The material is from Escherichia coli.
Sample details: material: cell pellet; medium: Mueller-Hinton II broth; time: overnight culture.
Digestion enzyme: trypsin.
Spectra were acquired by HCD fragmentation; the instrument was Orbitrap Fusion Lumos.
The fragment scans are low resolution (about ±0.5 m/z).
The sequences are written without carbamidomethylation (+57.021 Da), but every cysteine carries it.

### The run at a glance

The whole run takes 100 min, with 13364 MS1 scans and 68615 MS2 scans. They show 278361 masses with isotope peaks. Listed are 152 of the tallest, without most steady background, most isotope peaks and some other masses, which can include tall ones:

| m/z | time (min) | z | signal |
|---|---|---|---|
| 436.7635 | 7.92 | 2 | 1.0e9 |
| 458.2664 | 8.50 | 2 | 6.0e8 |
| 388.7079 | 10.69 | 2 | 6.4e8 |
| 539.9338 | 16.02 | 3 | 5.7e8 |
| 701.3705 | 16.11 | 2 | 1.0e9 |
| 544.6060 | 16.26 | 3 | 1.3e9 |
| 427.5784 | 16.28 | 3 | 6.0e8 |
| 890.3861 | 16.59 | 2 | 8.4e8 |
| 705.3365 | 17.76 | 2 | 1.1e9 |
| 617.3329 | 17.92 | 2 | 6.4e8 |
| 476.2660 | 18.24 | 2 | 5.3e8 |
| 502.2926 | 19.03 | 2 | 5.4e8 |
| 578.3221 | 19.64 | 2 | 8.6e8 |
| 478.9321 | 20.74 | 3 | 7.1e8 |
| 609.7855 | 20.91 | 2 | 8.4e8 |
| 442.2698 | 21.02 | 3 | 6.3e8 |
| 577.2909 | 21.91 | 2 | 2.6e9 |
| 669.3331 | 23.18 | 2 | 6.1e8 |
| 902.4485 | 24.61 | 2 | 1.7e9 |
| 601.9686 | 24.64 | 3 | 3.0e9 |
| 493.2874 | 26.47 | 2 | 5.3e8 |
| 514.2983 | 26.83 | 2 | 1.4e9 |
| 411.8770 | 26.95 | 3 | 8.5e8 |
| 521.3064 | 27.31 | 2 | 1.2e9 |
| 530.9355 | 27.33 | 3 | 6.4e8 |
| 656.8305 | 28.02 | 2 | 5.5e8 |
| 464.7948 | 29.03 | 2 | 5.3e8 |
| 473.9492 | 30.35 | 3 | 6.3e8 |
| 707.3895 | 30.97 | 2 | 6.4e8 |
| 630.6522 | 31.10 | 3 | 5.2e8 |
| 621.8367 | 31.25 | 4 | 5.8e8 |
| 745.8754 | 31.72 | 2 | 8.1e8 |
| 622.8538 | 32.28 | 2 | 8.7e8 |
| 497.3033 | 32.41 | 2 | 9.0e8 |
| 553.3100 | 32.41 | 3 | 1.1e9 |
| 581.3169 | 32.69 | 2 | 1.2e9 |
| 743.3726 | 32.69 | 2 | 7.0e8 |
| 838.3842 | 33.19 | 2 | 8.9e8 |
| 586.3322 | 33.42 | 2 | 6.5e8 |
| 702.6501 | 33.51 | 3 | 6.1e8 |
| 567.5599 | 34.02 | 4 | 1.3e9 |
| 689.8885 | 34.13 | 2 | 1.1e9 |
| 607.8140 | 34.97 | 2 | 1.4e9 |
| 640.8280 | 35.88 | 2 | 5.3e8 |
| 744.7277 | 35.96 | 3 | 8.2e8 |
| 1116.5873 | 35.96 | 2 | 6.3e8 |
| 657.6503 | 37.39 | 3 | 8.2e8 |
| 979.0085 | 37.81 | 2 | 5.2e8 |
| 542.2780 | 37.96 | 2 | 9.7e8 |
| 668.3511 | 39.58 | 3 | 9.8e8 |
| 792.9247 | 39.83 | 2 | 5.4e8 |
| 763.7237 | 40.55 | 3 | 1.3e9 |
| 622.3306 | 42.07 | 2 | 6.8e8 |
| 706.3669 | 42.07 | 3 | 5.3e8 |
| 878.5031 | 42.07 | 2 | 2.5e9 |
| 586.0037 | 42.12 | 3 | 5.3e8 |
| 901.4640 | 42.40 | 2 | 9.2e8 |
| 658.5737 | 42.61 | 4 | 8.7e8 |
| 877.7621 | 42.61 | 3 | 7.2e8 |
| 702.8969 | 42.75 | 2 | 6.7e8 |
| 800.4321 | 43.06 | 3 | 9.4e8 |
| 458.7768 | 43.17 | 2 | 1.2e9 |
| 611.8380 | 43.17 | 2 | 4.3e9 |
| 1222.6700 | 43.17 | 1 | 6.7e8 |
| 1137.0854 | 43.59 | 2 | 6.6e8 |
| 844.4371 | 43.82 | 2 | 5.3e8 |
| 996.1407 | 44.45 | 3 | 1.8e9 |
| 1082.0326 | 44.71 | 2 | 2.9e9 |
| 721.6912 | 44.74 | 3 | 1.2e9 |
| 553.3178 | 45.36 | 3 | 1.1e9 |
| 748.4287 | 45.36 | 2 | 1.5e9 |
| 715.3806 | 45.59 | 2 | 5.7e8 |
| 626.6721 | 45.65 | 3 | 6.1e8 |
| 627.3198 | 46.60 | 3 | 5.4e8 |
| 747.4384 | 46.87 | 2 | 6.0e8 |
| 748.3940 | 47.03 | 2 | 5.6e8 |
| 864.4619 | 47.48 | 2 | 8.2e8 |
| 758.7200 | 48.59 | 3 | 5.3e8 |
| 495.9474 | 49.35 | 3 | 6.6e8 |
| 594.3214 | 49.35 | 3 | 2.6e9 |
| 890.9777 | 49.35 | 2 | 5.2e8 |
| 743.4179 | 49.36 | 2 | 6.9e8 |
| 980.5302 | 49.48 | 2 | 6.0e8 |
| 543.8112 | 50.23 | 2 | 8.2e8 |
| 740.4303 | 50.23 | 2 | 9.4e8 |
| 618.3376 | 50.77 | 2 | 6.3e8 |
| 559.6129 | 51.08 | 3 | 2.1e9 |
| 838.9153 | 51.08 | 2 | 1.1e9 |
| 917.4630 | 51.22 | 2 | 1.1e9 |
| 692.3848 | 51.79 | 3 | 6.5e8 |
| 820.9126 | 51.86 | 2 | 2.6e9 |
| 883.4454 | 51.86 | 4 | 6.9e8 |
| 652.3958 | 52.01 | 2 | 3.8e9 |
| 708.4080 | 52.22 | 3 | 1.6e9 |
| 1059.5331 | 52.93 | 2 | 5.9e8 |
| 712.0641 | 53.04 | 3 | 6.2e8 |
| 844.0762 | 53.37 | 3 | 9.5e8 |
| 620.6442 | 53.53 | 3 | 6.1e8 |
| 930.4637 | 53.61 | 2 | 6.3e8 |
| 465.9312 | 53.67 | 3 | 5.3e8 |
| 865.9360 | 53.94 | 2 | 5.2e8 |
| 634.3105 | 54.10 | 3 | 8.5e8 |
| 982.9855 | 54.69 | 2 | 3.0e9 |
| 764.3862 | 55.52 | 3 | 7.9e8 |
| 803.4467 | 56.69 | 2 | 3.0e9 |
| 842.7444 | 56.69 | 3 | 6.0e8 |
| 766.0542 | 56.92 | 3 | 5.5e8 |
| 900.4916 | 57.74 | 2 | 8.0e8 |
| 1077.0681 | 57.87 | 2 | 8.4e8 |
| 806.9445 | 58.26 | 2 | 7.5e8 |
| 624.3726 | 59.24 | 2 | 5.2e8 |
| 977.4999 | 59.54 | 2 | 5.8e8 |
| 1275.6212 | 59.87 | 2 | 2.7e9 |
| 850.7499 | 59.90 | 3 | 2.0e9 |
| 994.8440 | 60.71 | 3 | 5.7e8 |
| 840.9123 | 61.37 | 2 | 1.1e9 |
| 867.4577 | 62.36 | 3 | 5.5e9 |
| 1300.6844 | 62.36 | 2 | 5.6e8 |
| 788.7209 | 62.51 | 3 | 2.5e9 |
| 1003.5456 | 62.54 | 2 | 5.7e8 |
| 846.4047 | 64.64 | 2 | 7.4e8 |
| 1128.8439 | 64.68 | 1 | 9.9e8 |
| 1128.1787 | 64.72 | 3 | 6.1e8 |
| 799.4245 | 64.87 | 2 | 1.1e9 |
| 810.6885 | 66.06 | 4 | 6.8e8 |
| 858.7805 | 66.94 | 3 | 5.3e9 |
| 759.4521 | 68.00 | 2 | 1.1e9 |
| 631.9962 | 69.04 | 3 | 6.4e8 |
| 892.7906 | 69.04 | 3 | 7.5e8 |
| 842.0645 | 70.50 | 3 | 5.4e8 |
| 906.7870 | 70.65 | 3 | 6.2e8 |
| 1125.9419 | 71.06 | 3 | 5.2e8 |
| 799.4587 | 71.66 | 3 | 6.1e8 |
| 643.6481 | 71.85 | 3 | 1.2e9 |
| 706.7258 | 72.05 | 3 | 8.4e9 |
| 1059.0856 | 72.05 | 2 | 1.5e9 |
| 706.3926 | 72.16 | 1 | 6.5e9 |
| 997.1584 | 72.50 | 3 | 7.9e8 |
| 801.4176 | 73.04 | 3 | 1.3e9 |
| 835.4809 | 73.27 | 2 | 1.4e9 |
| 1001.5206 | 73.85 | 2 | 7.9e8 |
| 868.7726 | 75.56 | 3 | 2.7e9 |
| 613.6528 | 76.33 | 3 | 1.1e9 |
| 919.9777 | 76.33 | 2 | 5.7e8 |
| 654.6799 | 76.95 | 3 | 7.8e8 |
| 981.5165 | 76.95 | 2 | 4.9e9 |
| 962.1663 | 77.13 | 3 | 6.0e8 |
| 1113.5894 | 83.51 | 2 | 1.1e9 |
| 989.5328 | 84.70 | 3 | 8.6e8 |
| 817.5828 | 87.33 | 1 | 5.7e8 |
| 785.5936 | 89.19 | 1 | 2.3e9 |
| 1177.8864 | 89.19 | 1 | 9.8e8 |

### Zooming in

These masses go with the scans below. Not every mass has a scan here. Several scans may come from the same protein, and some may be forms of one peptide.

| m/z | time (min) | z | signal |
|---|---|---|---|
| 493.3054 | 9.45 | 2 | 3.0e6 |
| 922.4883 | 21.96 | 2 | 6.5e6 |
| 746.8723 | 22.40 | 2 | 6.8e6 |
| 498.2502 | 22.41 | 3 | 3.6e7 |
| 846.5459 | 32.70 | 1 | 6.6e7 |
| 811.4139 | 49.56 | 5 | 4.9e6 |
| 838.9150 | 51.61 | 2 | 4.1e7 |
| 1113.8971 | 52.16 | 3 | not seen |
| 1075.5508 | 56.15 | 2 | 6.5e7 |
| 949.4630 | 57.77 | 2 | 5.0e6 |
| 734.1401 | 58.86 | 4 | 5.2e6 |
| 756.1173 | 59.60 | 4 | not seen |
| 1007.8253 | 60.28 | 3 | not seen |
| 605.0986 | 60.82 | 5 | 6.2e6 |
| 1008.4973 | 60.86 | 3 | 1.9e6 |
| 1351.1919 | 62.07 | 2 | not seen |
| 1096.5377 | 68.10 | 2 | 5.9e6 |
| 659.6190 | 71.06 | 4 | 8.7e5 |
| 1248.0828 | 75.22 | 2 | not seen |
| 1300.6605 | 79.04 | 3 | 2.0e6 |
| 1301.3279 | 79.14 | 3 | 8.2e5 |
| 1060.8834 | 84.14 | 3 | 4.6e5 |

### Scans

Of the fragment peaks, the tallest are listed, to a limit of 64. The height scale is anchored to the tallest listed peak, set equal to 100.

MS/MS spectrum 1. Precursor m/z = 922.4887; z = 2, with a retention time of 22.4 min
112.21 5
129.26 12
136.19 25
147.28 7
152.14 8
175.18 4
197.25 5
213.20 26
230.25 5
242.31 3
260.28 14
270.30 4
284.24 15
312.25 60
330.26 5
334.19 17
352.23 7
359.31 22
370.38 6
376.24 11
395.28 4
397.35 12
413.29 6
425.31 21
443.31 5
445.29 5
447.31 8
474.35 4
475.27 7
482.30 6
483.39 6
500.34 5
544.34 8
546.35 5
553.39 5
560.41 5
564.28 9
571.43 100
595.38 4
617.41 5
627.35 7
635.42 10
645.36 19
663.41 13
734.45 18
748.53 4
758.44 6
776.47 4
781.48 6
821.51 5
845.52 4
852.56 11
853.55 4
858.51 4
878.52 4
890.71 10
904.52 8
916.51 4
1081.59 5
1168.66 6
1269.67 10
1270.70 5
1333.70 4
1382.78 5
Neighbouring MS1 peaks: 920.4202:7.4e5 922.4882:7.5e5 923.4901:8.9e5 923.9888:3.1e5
Fragment matches: no assignments
Assignment: no reliable match

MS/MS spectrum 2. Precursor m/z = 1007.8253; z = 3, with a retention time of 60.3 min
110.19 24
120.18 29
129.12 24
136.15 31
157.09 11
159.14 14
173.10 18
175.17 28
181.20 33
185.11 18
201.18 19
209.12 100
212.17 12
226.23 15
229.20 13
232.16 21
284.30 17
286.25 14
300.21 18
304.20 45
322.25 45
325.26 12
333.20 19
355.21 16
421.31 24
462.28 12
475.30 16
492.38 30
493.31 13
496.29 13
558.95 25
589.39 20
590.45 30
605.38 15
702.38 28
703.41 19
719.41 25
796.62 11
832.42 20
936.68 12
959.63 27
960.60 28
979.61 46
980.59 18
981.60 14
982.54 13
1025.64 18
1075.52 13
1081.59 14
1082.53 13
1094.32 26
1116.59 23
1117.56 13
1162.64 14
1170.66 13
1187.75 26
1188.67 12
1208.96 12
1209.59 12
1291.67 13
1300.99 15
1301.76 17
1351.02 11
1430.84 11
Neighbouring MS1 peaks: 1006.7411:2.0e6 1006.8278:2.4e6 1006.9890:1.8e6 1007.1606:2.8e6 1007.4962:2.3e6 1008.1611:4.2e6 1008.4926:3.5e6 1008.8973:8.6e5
Fragment matches:
  175.17 y1 +R
  232.16 y2 +G
  333.20 y3 +T
  462.28 y4 +E
  590.45 y5 +K
  719.41 y6 +E
  832.42 y7 +I
  979.61 y8 +F
  1116.59 y9 +H
  558.95 y9++
  1187.75 y10 +A
  1025.64 y17++
  1094.32 y18++ +H
  1208.96 y20++ +TE
  1351.02 y23++ +VAI
  209.12 b2 +HA
  322.25 b3 +I
  421.31 b4 +V
  492.38 b5 +A
  605.38 b6 +I
  702.38 y6-NH3
  1170.66 y10-NH3
  304.20 b3-H2O
  181.20 a2
  110.19 imm(H)
  120.18 imm(F)
  493.31 b5 M+1
  980.59 y8 M+1
  1117.56 y9 M+1
  1188.67 y10 M+1
Assignment: HAIVAITEHMCDVDELAHFIEKETGR
Probability correct: 0.99
Competing matches: none
From: ATP-dependent 6-phosphofructokinase isozyme 1 (pfkA, P0A797)

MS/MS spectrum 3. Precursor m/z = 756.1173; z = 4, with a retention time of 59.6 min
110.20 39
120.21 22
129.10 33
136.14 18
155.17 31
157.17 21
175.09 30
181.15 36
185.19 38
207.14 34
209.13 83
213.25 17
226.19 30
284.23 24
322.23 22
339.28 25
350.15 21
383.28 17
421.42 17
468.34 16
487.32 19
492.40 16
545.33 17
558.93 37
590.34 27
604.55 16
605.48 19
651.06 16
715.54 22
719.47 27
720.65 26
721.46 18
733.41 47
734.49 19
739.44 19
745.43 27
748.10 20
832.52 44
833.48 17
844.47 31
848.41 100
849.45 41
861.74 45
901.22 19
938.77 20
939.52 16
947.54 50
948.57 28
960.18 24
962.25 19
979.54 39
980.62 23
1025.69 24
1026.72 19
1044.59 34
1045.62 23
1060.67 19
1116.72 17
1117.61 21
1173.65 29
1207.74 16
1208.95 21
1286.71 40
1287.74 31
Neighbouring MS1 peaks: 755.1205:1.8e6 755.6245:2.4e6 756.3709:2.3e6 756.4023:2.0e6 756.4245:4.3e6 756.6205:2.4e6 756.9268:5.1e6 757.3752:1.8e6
Same neutral mass as scan 2, in a different charge state. The peaks in common include that scan's y5, y6, y7, y8, y9, y9++, y17++ and y20++.
Fragment matches:
  175.09 y1 +R
  590.34 y5
  719.47 y6 +E
  832.52 y7 +I
  979.54 y8 +F
  1116.72 y9 +H
  558.93 y9++
  651.06 y11++ +LA
  715.54 y12++ +E
  960.18 y16++
  1025.69 y17++ +M
  1208.95 y20++ +TEH
  844.47 y21+++ +I
  938.77 y24+++ +IVA
  962.25 y25+++ +A
  209.13 b2 +HA
  322.23 b3 +I
  421.42 b4 +V
  492.40 b5 +A
  605.48 b6 +I
  739.44 b13++
  861.74 b15++ +DE
  157.17 y1-H2O
  1207.74 b21-H2O++
  181.15 a2
  110.20 imm(H)
  120.21 imm(F)
  833.48 y7 M+1
  980.62 y8 M+1
Assignment: HAIVAITEHMCDVDELAHFIEKETGR
Probability correct: 0.99
Competing matches: none
From: ATP-dependent 6-phosphofructokinase isozyme 1 (pfkA, P0A797)

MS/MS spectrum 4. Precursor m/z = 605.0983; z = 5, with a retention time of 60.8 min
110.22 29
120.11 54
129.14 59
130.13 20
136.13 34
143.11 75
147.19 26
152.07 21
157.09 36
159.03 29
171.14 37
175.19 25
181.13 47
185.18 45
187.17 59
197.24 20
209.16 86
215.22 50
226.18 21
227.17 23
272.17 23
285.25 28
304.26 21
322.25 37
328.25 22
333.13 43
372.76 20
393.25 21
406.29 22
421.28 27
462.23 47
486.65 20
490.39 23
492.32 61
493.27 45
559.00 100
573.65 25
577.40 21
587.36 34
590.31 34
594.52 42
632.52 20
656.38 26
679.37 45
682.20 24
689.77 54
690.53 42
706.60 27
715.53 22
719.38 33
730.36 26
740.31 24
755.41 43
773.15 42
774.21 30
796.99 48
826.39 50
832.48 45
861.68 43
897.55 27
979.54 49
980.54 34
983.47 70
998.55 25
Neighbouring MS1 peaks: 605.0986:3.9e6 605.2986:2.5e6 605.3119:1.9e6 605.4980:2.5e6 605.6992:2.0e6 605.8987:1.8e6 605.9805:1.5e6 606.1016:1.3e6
Same neutral mass as scan 2, in a different charge state. Recurring here: scan 2's y1, y3, y4, y5, y6, y7, y8 and y9++.
Fragment matches:
  175.19 y1 +R
  333.13 y3 +TG
  462.23 y4 +E
  590.31 y5 +K
  719.38 y6 +E
  832.48 y7 +I
  979.54 y8 +F
  490.39 y8++
  559.00 y9++ +H
  594.52 y10++ +A
  715.53 y12++ +EL
  773.15 y13++ +D
  209.16 b2 +HA
  322.25 b3 +I
  421.28 b4 +V
  492.32 b5 +A
  632.52 b11++
  796.99 b14++ +DVD
  861.68 b15++ +E
  157.09 y1-H2O
  304.26 b3-H2O
  181.13 a2
  393.25 a4
  577.40 a6
  587.36 b6-H2O or y15+++
  120.11 imm(F)
  980.54 y8 M+1
Assignment: HAIVAITEHMCDVDELAHFIEKETGR
Probability correct: 0.99
Competing matches: none
From: ATP-dependent 6-phosphofructokinase isozyme 1 (pfkA, P0A797)

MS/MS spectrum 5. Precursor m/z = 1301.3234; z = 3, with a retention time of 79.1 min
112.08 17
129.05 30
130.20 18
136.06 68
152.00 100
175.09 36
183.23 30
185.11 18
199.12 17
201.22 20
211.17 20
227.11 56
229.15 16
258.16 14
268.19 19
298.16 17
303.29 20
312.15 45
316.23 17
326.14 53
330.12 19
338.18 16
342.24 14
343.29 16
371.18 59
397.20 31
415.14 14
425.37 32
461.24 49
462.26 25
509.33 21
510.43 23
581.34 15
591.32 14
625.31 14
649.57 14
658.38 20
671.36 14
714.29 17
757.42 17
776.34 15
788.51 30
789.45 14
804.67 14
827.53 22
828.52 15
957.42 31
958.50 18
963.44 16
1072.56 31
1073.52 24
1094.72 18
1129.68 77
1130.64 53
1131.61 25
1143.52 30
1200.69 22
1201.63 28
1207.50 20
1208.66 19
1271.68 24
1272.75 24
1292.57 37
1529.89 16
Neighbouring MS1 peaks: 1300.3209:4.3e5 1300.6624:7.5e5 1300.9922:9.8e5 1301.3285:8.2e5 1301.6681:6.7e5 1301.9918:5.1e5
Fragment matches:
  175.09 y1 +R
  303.29 y2 +Q
  152.00 y2++
  461.24 y4 +SA
  338.18 y6++ +VD
  788.51 y7 +L
  1129.68 y10 +PED
  1200.69 y11 +A
  1271.68 y12 +A
  1292.57 y23++
  591.32 b5
  776.34 b7 +KG
  804.67 b14++
  1094.72 b19++
  658.38 b12++ or y6-NH3
  136.06 imm(Y)
  789.45 y7 M+1
  1130.64 y10 M+1
  1272.75 y12 M+1
Assignment: CTDTLKGPLLESYEICPIPEVVLAAPEDLVDSAQR at M+3
Probability correct: 0.90
Competing matches: none
From: Hydrogenase-1 operon protein HyaF (hyaF, P19932)

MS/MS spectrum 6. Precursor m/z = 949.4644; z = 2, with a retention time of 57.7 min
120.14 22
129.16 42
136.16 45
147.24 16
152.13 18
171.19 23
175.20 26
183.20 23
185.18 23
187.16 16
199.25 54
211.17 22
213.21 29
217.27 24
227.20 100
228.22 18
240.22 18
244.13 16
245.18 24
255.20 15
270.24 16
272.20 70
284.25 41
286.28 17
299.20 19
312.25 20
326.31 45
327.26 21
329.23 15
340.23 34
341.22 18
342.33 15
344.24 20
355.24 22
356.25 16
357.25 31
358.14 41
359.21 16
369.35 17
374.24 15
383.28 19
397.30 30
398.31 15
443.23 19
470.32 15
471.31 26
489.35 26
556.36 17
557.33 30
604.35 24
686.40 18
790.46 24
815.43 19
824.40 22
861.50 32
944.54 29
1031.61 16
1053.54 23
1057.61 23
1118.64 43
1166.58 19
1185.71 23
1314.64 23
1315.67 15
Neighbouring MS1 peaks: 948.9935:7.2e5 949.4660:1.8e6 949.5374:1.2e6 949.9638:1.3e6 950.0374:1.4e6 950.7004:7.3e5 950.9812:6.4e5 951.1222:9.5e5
Fragment matches:
  175.20 y1 +R
  171.19 b2 +GI
  286.28 b3 +D
  357.25 b4 +A
  470.32 b5 +L
  329.23 a4
  136.16 imm(Y)
Assignment: GIDALVVIGGDGSYM[Oxidation]GAMR
Probability correct: 0.35
Competing matches: GIDALVVIGGDGSYMGAM[Oxidation]R [0.15]; EVKINEEFQDYAWVK [0.05]
From: ATP-dependent 6-phosphofructokinase isozyme 1 (pfkA, P0A797), if the peptide is right

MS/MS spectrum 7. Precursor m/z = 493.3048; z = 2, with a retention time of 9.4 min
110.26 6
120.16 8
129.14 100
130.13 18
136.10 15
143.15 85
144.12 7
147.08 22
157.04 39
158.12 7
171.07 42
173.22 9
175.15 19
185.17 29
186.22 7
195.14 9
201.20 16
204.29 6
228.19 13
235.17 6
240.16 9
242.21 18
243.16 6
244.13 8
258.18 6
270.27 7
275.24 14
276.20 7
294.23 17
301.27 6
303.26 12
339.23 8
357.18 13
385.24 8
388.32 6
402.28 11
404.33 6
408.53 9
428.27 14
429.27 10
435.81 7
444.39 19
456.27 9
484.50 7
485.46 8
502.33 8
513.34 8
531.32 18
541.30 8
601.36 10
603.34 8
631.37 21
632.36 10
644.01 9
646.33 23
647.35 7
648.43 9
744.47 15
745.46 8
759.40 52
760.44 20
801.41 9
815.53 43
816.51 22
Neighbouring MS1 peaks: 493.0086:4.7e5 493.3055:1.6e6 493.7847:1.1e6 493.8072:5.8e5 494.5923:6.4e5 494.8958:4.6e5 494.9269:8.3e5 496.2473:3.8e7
Fragment matches:
  147.08 y1 +K
  275.24 y2 +K
  388.32 y3 +L
  502.33 y4 +N
  631.37 y5 +E
  744.47 y6 +I
  815.53 y7 +A
  408.53 y7++
  171.07 b2 +AV
  242.21 b3 +A
  129.14 y1-H2O
  258.18 y2-NH3
  143.15 a2
  456.27 a5
  632.36 y5 M+1
  745.46 y6 M+1
  816.51 y7 M+1
Assignment: AVAIENLKK
Probability correct: 0.99
Competing matches: none
From: ATP-dependent 6-phosphofructokinase isozyme 1 (pfkA, P0A797)

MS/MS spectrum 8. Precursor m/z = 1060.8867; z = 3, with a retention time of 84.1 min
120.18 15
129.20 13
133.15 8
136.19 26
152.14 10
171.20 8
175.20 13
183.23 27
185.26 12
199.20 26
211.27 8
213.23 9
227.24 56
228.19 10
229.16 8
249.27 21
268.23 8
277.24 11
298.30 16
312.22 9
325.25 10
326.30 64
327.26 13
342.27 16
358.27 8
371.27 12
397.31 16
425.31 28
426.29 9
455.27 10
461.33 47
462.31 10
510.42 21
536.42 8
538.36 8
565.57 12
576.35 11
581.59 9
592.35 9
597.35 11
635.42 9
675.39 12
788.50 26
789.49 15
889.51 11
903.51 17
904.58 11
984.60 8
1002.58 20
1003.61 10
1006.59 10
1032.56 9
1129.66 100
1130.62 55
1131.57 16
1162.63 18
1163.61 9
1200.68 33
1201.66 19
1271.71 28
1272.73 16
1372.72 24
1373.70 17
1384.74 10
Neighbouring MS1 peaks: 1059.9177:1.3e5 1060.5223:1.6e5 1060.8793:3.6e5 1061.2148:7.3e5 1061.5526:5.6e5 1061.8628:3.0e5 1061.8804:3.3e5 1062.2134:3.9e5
Fragment matches:
  175.20 y1 +R
  152.14 y2++ +Q
  461.33 y4 +SA
  576.35 y5 +D
  675.39 y6 +V
  788.50 y7 +L
  903.51 y8 +D
  1032.56 y9 +E
  1129.66 y10 +P
  565.57 y10++
  1200.68 y11 +A
  1271.71 y12 +A
  1384.74 y13 +L
  268.23 b3 +GPL
  510.42 b5 +LE
  597.35 b6 +S
  889.51 b8 +YE
  1002.58 b9 +I
  1162.63 b10 +C
  1372.72 b12 +PI
  984.60 b9-H2O
  136.19 imm(Y)
  462.31 y4 M+1
  789.49 y7 M+1
  904.58 y8 M+1
  1003.61 b9 M+1
  1130.62 y10 M+1
  1163.61 b10 M+1
  1201.66 y11 M+1
  1272.73 y12 M+1
  1373.70 b12 M+1
Assignment: GPLLESYEICPIPEVVLAAPEDLVDSAQR
Probability correct: 0.90
Competing matches: none
From: Hydrogenase-1 operon protein HyaF (hyaF, P19932)

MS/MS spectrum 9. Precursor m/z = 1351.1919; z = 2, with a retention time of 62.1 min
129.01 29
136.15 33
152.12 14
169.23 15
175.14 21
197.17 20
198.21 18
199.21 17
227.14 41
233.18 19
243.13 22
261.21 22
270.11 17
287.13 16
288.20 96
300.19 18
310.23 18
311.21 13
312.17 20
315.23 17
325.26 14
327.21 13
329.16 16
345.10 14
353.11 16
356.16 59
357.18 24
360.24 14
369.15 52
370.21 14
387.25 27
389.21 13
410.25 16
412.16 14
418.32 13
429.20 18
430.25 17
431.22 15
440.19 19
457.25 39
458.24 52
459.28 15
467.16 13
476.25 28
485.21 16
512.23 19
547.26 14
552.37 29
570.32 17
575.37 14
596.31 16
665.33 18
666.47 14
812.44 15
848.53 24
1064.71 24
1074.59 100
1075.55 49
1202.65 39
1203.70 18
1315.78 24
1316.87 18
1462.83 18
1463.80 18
Fragment matches:
  175.14 y1 +R
  288.20 y2 +L
  848.53 y7
  1074.59 y9 +PE
  1202.65 y10 +K
  1315.78 y11 +I
  1462.83 y12 +F
  261.21 b2 +EM
  476.25 b5 +GSA
  575.37 b6 +V
  243.13 b2-H2O
  300.19 b3-H2O
  387.25 b4-H2O
  458.24 b5-H2O
  233.18 a2
  547.26 a6
  459.28 b5-H2O M+1
  1075.55 y9 M+1
  1203.70 y10 M+1
  1316.87 y11 M+1
  1463.80 y12 M+1
Assignment: EMGSAVPEEPVLFIKPETALCDLR
Probability correct: 0.90
Competing matches: none
From: Oxaloacetate tautomerase YcgM (ycgM, P76004)

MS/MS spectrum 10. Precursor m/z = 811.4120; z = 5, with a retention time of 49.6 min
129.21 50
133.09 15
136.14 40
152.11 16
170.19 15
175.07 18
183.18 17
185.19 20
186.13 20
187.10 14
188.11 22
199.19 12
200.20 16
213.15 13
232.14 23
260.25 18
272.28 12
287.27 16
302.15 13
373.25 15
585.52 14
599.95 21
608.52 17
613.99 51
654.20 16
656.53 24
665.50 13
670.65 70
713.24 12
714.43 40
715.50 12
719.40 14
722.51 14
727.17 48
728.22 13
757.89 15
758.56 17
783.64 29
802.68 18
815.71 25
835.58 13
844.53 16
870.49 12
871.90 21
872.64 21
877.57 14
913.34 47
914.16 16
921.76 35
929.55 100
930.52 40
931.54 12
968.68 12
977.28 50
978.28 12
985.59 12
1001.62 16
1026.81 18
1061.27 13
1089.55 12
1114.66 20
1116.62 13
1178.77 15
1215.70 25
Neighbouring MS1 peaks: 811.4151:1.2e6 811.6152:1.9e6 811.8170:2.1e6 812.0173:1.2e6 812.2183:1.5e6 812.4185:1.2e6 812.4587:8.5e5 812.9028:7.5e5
Fragment matches:
  175.07 y1 +R
  719.40 y6
  929.55 y8 +PL
  1114.66 y10 +GK
  1215.70 y11 +T
  608.52 y11++
  815.71 y15++
  921.76 y17++ +VL
  1001.62 y18++ +C
  200.20 b2 +AQ
  287.27 b3 +S
  714.43 b7
  877.57 b8 +Y
  1089.55 b10 +PD
  613.99 b11++ +H
  670.65 b12++ +L
  727.17 b13++ +I
  783.64 b14++ +I
  913.34 b17++ +GSD
  977.28 b18++ +Q
  1026.81 b19++ +V
  183.18 b2-NH3
  136.14 imm(Y)
  715.50 b7 M+1
  930.52 y8 M+1
Assignment: AQSLASRYPDHLIIGSDQVCVLDGEITGKPLTEENAR
Probability correct: 0.99
Competing matches: none
From: 7-methyl-GTP pyrophosphatase (yceF, P0A729)

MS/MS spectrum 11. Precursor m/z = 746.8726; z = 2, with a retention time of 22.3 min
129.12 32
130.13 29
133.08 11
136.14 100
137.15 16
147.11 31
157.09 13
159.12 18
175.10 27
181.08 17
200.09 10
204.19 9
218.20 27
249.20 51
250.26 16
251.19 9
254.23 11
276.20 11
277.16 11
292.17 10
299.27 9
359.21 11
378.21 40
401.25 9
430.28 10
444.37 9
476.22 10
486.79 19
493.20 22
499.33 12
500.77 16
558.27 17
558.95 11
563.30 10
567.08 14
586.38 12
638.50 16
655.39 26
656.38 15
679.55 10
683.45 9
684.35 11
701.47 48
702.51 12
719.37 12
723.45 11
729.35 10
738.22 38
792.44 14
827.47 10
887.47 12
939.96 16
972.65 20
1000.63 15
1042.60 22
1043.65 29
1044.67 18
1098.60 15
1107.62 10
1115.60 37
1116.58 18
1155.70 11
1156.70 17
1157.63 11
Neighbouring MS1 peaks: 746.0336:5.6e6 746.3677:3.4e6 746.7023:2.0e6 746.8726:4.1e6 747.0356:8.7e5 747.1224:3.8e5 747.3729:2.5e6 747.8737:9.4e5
Fragment matches:
  147.11 y1 +K
  218.20 y2 +A
  378.21 y3 +C
  493.20 y4 +D
  792.44 y6 +WL
  254.23 b2 +RP
  401.25 b3 +F
  586.38 b5 +KG
  701.47 b6 +D
  887.47 b7 +W
  1000.63 b8 +L
  1115.60 b9 +D
  200.09 y2-H2O
  476.22 y4-NH3
  683.45 b6-H2O
  684.35 b6-NH3
  1098.60 b9-NH3
  129.12 a1
  738.22 precursor-H2O++
  159.12 imm(W)
  702.51 b6 M+1
  1116.58 b9 M+1
Assignment: RPFKGDWLDCAK
Probability correct: 0.99
Competing matches: none
From: ATP-dependent 6-phosphofructokinase isozyme 1 (pfkA, P0A797)

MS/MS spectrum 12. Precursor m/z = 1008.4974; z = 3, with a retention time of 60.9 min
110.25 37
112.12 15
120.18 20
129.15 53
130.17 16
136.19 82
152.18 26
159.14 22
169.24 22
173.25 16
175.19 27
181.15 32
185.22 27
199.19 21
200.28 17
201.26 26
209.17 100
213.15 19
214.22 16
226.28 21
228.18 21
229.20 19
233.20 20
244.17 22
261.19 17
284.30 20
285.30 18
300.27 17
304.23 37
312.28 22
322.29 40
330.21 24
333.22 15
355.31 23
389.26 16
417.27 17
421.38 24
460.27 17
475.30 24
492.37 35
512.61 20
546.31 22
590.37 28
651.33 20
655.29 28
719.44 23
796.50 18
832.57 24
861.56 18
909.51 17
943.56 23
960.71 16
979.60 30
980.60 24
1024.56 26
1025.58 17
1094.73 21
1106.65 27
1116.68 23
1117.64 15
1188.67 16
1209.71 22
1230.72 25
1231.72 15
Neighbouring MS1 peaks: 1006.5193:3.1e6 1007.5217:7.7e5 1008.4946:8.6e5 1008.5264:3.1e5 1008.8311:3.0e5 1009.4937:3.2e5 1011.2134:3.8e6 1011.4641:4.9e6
Fragment matches:
  175.19 y1 +R
  333.22 y3 +TG
  590.37 y5 +KE
  719.44 y6 +E
  832.57 y7 +I
  979.60 y8 +F
  1116.68 y9 +H
  209.17 b2 +HA
  322.29 b3 +I
  421.38 b4 +V
  492.37 b5 +A
  861.56 b15++
  304.23 b3-H2O
  181.15 a2
  110.25 imm(H)
  120.18 imm(F)
  1117.64 y9 M+1
Assignment: HAIVAITEHMCDVDELAHFIEKETGR at M+2
Probability correct: 0.99
Competing matches: none
From: ATP-dependent 6-phosphofructokinase isozyme 1 (pfkA, P0A797)

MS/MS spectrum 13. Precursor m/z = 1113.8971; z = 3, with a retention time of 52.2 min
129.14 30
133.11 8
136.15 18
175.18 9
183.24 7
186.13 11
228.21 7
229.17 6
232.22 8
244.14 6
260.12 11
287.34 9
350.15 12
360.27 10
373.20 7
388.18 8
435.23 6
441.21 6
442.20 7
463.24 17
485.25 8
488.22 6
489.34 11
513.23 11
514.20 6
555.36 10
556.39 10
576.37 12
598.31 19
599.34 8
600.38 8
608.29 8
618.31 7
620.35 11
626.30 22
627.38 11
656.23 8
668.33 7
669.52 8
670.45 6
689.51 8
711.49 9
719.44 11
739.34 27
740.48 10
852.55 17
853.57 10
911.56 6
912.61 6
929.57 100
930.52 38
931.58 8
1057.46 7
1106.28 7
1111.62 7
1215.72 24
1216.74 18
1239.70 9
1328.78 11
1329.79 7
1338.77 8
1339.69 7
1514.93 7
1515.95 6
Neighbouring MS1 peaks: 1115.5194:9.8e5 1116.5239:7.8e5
Compared with scan 10, the neutral mass is about 713.35 Da lighter. Shared peaks include that scan's y1, y6, y8 and y11. Moved by the same mass, divided by the ion's charge: scan 10's b18++ to 620.35 (b11++ here).
Fragment matches:
  175.18 y1 +R
  360.27 y3 +NA
  489.34 y4 +E
  618.31 y5 +E
  719.44 y6 +T
  929.57 y8 +PL
  1215.72 y11 +TGK
  1328.78 y12 +I
  1514.93 y14 +GE
  513.23 b4
  626.30 b5 +L
  739.34 b6 +I
  852.55 b7 +I
  1111.62 b10 +GSD
  1239.70 b11 +Q
  620.35 b11++
  1338.77 b12 +V
  228.21 y2-H2O
  600.38 y5-H2O
  911.56 y8-H2O
  1106.28 y20-H2O++
  485.25 a4
  598.31 a5
  711.49 a6
  608.29 b5-H2O or y11++
  136.15 imm(Y)
  627.38 b5 M+1
  740.48 b6 M+1
  853.57 b7 M+1
  930.52 y8 M+1
  1216.74 y11 M+1
  1329.79 y12 M+1
  1339.69 b12 M+1
  1515.95 y14 M+1
Assignment: YPDHLIIGSDQVCVLDGEITGKPLTEENAR
Probability correct: 0.90
Competing matches: none
From: 7-methyl-GTP pyrophosphatase (yceF, P0A729)

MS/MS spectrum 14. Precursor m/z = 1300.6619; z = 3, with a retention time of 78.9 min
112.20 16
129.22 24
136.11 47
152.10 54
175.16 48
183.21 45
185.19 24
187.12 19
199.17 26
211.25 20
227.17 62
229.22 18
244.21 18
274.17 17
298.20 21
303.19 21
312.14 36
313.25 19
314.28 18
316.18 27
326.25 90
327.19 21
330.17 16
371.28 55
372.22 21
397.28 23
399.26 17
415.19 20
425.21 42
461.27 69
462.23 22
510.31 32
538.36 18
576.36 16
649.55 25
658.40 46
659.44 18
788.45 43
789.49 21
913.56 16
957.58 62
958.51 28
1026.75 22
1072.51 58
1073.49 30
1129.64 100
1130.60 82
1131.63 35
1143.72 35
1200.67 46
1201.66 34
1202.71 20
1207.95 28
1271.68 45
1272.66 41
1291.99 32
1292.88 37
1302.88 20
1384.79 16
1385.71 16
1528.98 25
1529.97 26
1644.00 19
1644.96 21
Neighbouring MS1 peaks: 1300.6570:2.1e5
Fragment matches:
  175.16 y1 +R
  303.19 y2 +Q
  152.10 y2++
  461.27 y4 +SA
  576.36 y5 +D
  788.45 y7 +LV
  1129.64 y10 +PED
  1200.67 y11 +A
  1271.68 y12 +A
  1384.79 y13 +L
  1292.88 y23++
  244.21 b2-H2O
  658.40 b12++ or y6-NH3
  136.11 imm(Y)
  462.23 y4 M+1
  789.49 y7 M+1
  1130.60 y10 M+1
  1201.66 y11 M+1
  1272.66 y12 M+1
Assignment: CTDTLKGPLLESYEICPIPEVVLAAPEDLVDSAQR at M+1
Probability correct: 0.90
Competing matches: none
From: Hydrogenase-1 operon protein HyaF (hyaF, P19932)

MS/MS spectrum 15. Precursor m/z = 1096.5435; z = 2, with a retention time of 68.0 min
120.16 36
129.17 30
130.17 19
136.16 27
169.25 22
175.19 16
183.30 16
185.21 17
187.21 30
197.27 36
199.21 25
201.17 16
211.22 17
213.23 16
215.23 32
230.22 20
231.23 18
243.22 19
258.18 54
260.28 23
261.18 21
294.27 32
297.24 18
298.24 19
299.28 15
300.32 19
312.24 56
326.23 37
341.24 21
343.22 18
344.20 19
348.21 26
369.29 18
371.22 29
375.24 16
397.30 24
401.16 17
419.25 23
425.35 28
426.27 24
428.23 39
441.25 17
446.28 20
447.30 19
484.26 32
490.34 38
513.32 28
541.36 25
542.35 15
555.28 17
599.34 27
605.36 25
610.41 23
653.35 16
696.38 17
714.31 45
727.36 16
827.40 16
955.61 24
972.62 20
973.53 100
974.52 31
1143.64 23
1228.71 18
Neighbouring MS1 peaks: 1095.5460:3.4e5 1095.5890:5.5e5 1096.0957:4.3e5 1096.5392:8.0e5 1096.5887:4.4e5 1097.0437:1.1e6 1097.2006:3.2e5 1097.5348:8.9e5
Fragment matches:
  260.28 y2 +IK
  375.24 y3 +D
  490.34 y4 +N[Deamidated]
  605.36 y5 +D
  973.53 y9
  1143.64 y11 +GL
  215.23 b2 +LT
  344.20 b3 +E
  129.17 y1-H2O
  243.22 y2-NH3
  955.61 y9-H2O
  197.27 b2-H2O
  326.23 b3-H2O
  187.21 a2
  120.16 imm(F)
  974.52 y9 M+1
Assignment: LTEMGFPCIGLPGTIDN[Deamidated]DIK
Probability correct: 0.90
Competing matches: none
From: ATP-dependent 6-phosphofructokinase isozyme 1 (pfkA, P0A797)

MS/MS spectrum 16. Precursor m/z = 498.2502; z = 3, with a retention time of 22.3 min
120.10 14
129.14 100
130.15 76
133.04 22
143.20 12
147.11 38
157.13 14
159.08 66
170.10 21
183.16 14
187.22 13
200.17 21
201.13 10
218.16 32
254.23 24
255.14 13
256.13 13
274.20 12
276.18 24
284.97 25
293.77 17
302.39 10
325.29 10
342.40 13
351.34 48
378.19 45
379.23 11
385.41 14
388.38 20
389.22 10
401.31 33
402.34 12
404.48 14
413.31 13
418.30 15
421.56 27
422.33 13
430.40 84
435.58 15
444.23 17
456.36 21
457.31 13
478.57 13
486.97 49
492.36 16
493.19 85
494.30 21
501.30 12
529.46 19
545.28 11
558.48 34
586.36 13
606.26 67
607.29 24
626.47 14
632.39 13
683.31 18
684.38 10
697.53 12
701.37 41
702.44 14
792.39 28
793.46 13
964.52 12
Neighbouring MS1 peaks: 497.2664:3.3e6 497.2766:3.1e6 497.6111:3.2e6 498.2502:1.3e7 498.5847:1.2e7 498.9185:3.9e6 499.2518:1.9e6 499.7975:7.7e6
Same neutral mass as scan 11, at another charge and at about the same time. The peaks in common include scan 11's b3, b5, b6, y1, y2, y3, y4 and y6.
Fragment matches:
  147.11 y1 +K
  218.16 y2 +A
  378.19 y3 +C
  493.19 y4 +D
  606.26 y5 +L
  792.39 y6 +W
  964.52 y8 +GD
  254.23 b2 +RP
  401.31 b3 +F
  529.46 b4 +K
  586.36 b5 +G
  293.77 b5++
  701.37 b6 +D
  351.34 b6++
  444.23 b7++ +W
  558.48 b9++ +LD
  200.17 y2-H2O
  129.14 a1 or y1-H2O
  120.10 imm(F)
  159.08 imm(W)
  379.23 y3 M+1
  402.34 b3 M+1
  494.30 y4 M+1
  607.29 y5 M+1
  702.44 b6 M+1
  793.46 y6 M+1
Assignment: RPFKGDWLDCAK
Probability correct: 0.99
Competing matches: none
From: ATP-dependent 6-phosphofructokinase isozyme 1 (pfkA, P0A797)

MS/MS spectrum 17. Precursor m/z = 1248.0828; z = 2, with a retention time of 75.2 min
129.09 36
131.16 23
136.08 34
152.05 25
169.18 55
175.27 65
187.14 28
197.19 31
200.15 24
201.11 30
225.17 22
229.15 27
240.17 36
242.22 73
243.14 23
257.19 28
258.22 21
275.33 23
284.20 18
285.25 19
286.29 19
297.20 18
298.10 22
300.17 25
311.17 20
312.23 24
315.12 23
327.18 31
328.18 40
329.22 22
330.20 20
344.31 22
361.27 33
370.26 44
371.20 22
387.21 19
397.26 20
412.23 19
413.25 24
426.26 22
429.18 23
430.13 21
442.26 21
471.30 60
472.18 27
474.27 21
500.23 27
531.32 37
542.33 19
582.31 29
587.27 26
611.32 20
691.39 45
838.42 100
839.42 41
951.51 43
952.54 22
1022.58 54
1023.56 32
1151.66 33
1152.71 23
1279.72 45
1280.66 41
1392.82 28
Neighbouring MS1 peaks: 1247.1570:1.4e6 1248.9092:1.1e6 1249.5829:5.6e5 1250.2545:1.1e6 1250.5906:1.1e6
Fragment matches:
  175.27 y1 +R
  361.27 y2 +W
  474.27 y3 +L
  531.32 y4 +G
  691.39 y5 +C
  838.42 y6 +F
  951.51 y7 +I
  1022.58 y8 +A
  1151.66 y9 +E
  1279.72 y10 +Q
  1392.82 y11 +I
  242.22 b2 +IQ
  370.26 b3 +Q
  344.31 y2-NH3
  225.17 b2-NH3
  413.25 a4
  839.42 y6 M+1
  952.54 y7 M+1
  1023.56 y8 M+1
  1152.71 y9 M+1
  1280.66 y10 M+1
Assignment: IQQADDSESEIQEAIFCGLWR
Probability correct: 0.99
Competing matches: none
From: Hydrogenase-1 operon protein HyaF (hyaF, P19932)

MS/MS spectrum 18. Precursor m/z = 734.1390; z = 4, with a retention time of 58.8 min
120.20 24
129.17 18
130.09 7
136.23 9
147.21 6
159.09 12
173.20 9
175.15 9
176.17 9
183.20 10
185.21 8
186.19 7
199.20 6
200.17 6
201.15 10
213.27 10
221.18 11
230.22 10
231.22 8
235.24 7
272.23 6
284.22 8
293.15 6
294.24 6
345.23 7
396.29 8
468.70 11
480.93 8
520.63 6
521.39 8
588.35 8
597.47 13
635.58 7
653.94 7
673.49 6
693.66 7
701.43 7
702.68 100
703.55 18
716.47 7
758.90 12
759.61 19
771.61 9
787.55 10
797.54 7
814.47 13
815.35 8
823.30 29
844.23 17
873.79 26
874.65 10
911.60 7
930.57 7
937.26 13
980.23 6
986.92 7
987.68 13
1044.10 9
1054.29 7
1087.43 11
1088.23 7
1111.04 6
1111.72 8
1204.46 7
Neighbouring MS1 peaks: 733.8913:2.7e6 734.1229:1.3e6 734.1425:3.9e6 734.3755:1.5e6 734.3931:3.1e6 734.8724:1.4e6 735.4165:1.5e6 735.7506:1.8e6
Fragment matches:
  175.15 y1 +R
  635.58 y5
  396.29 y6++ +R
  597.47 y10++
  653.94 y11++ +I
  702.68 y12++ +P
  758.90 y13++ +L
  823.30 y14++ +Q[Deamidated]
  873.79 y15++ +T
  930.57 y16++ +L
  987.68 y17++ +N
  1044.10 y18++ +I
  1087.43 y19++ +S
  814.47 b15++ or y14-H2O++
  120.20 imm(F)
Assignment: NPDAQPHSINLTQ[Deamidated]LPISEADRLFLSR
Probability correct: 0.55
Competing matches: NPDAQPHSINLTQLPISEADRLFLSR at M+1 [0.20]; NPDAQPHSIN[Deamidated]LTQLPISEADRLFLSR [0.10]
From: Hydrogenase-1 operon protein HyaF (hyaF, P19932)

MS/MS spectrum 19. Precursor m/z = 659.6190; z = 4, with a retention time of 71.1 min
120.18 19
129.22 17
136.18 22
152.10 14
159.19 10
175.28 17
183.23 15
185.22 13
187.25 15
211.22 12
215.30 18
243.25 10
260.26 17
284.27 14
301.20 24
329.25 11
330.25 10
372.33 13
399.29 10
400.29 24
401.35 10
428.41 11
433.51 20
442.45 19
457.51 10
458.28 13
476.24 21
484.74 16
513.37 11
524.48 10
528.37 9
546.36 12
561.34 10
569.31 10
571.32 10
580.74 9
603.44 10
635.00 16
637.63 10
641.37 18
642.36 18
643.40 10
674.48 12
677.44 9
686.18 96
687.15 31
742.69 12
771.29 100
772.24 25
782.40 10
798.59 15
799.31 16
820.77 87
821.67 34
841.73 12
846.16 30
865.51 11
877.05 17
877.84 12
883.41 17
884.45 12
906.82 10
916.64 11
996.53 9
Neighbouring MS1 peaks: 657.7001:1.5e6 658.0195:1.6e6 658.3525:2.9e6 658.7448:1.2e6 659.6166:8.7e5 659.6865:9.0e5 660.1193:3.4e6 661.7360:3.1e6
Fragment matches:
  175.28 y1 +R
  524.48 y8++
  686.18 y11++ +PLI
  742.69 y12++ +L
  771.29 y13++ +G
  820.77 y14++ +V
  877.05 y15++ +L
  243.25 b2 +LE
  571.32 b5 +GRD
  782.40 b7 +PN
  883.41 b8 +T
  442.45 b8++
  996.53 b9 +L
  865.51 b8-H2O
Assignment: LEGRDPNTLVGLPLIALCQMLRR
Probability correct: 0.99
Competing matches: none
From: 7-methyl-GTP pyrophosphatase (yceF, P0A729)

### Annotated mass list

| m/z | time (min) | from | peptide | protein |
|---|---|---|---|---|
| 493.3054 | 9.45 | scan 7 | AVAIENLKK | pfkA |
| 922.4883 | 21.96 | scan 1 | unknown | - |
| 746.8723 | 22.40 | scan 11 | RPFKGDWLDCAK | pfkA |
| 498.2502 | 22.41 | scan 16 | RPFKGDWLDCAK | pfkA |
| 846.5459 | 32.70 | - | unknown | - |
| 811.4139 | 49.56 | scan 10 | AQSLASRYPDHLIIGSDQVCVLDGEITGKPLTEENAR | yceF |
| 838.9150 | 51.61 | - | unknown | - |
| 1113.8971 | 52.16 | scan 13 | YPDHLIIGSDQVCVLDGEITGKPLTEENAR | yceF |
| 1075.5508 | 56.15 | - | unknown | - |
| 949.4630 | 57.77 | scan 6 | GIDALVVIGGDGSYM[Oxidation]GAMR (only a guess) | pfkA, if the peptide is right |
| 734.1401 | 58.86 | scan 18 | NPDAQPHSINLTQ[Deamidated]LPISEADRLFLSR (modification uncertain) | hyaF |
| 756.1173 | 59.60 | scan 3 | HAIVAITEHMCDVDELAHFIEKETGR | pfkA |
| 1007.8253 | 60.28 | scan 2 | HAIVAITEHMCDVDELAHFIEKETGR | pfkA |
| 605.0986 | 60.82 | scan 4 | HAIVAITEHMCDVDELAHFIEKETGR | pfkA |
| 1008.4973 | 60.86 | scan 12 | HAIVAITEHMCDVDELAHFIEKETGR at M+2 | pfkA |
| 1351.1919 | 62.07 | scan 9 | EMGSAVPEEPVLFIKPETALCDLR | ycgM |
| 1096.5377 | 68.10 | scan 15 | LTEMGFPCIGLPGTIDN[Deamidated]DIK | pfkA |
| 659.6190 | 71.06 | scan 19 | LEGRDPNTLVGLPLIALCQMLRR | yceF |
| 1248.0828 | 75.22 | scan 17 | IQQADDSESEIQEAIFCGLWR | hyaF |
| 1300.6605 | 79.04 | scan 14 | CTDTLKGPLLESYEICPIPEVVLAAPEDLVDSAQR at M+1 | hyaF |
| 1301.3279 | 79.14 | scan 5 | CTDTLKGPLLESYEICPIPEVVLAAPEDLVDSAQR at M+3 | hyaF |
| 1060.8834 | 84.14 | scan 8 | GPLLESYEICPIPEVVLAAPEDLVDSAQR | hyaF |

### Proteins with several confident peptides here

- Scans 2, 3, 4, 7, 11, 12, 15 and 16: 4 peptides of ATP-dependent 6-phosphofructokinase isozyme 1 (pfkA, P0A797). These scans cover residues 84-92, 113-132, 216-241 and 306-317 of its 320 residues. Scan 6 may belong here too.
- Scans 5, 8, 14, 17 and 18: 4 peptides of Hydrogenase-1 operon protein HyaF (hyaF, P19932). These scans cover residues 99-119, 180-205 and 237-271 of its 285 residues.
- Scans 10, 13 and 19: 3 peptides of 7-methyl-GTP pyrophosphatase (yceF, P0A729). These scans cover residues 53-89 and 164-186 of its 194 residues.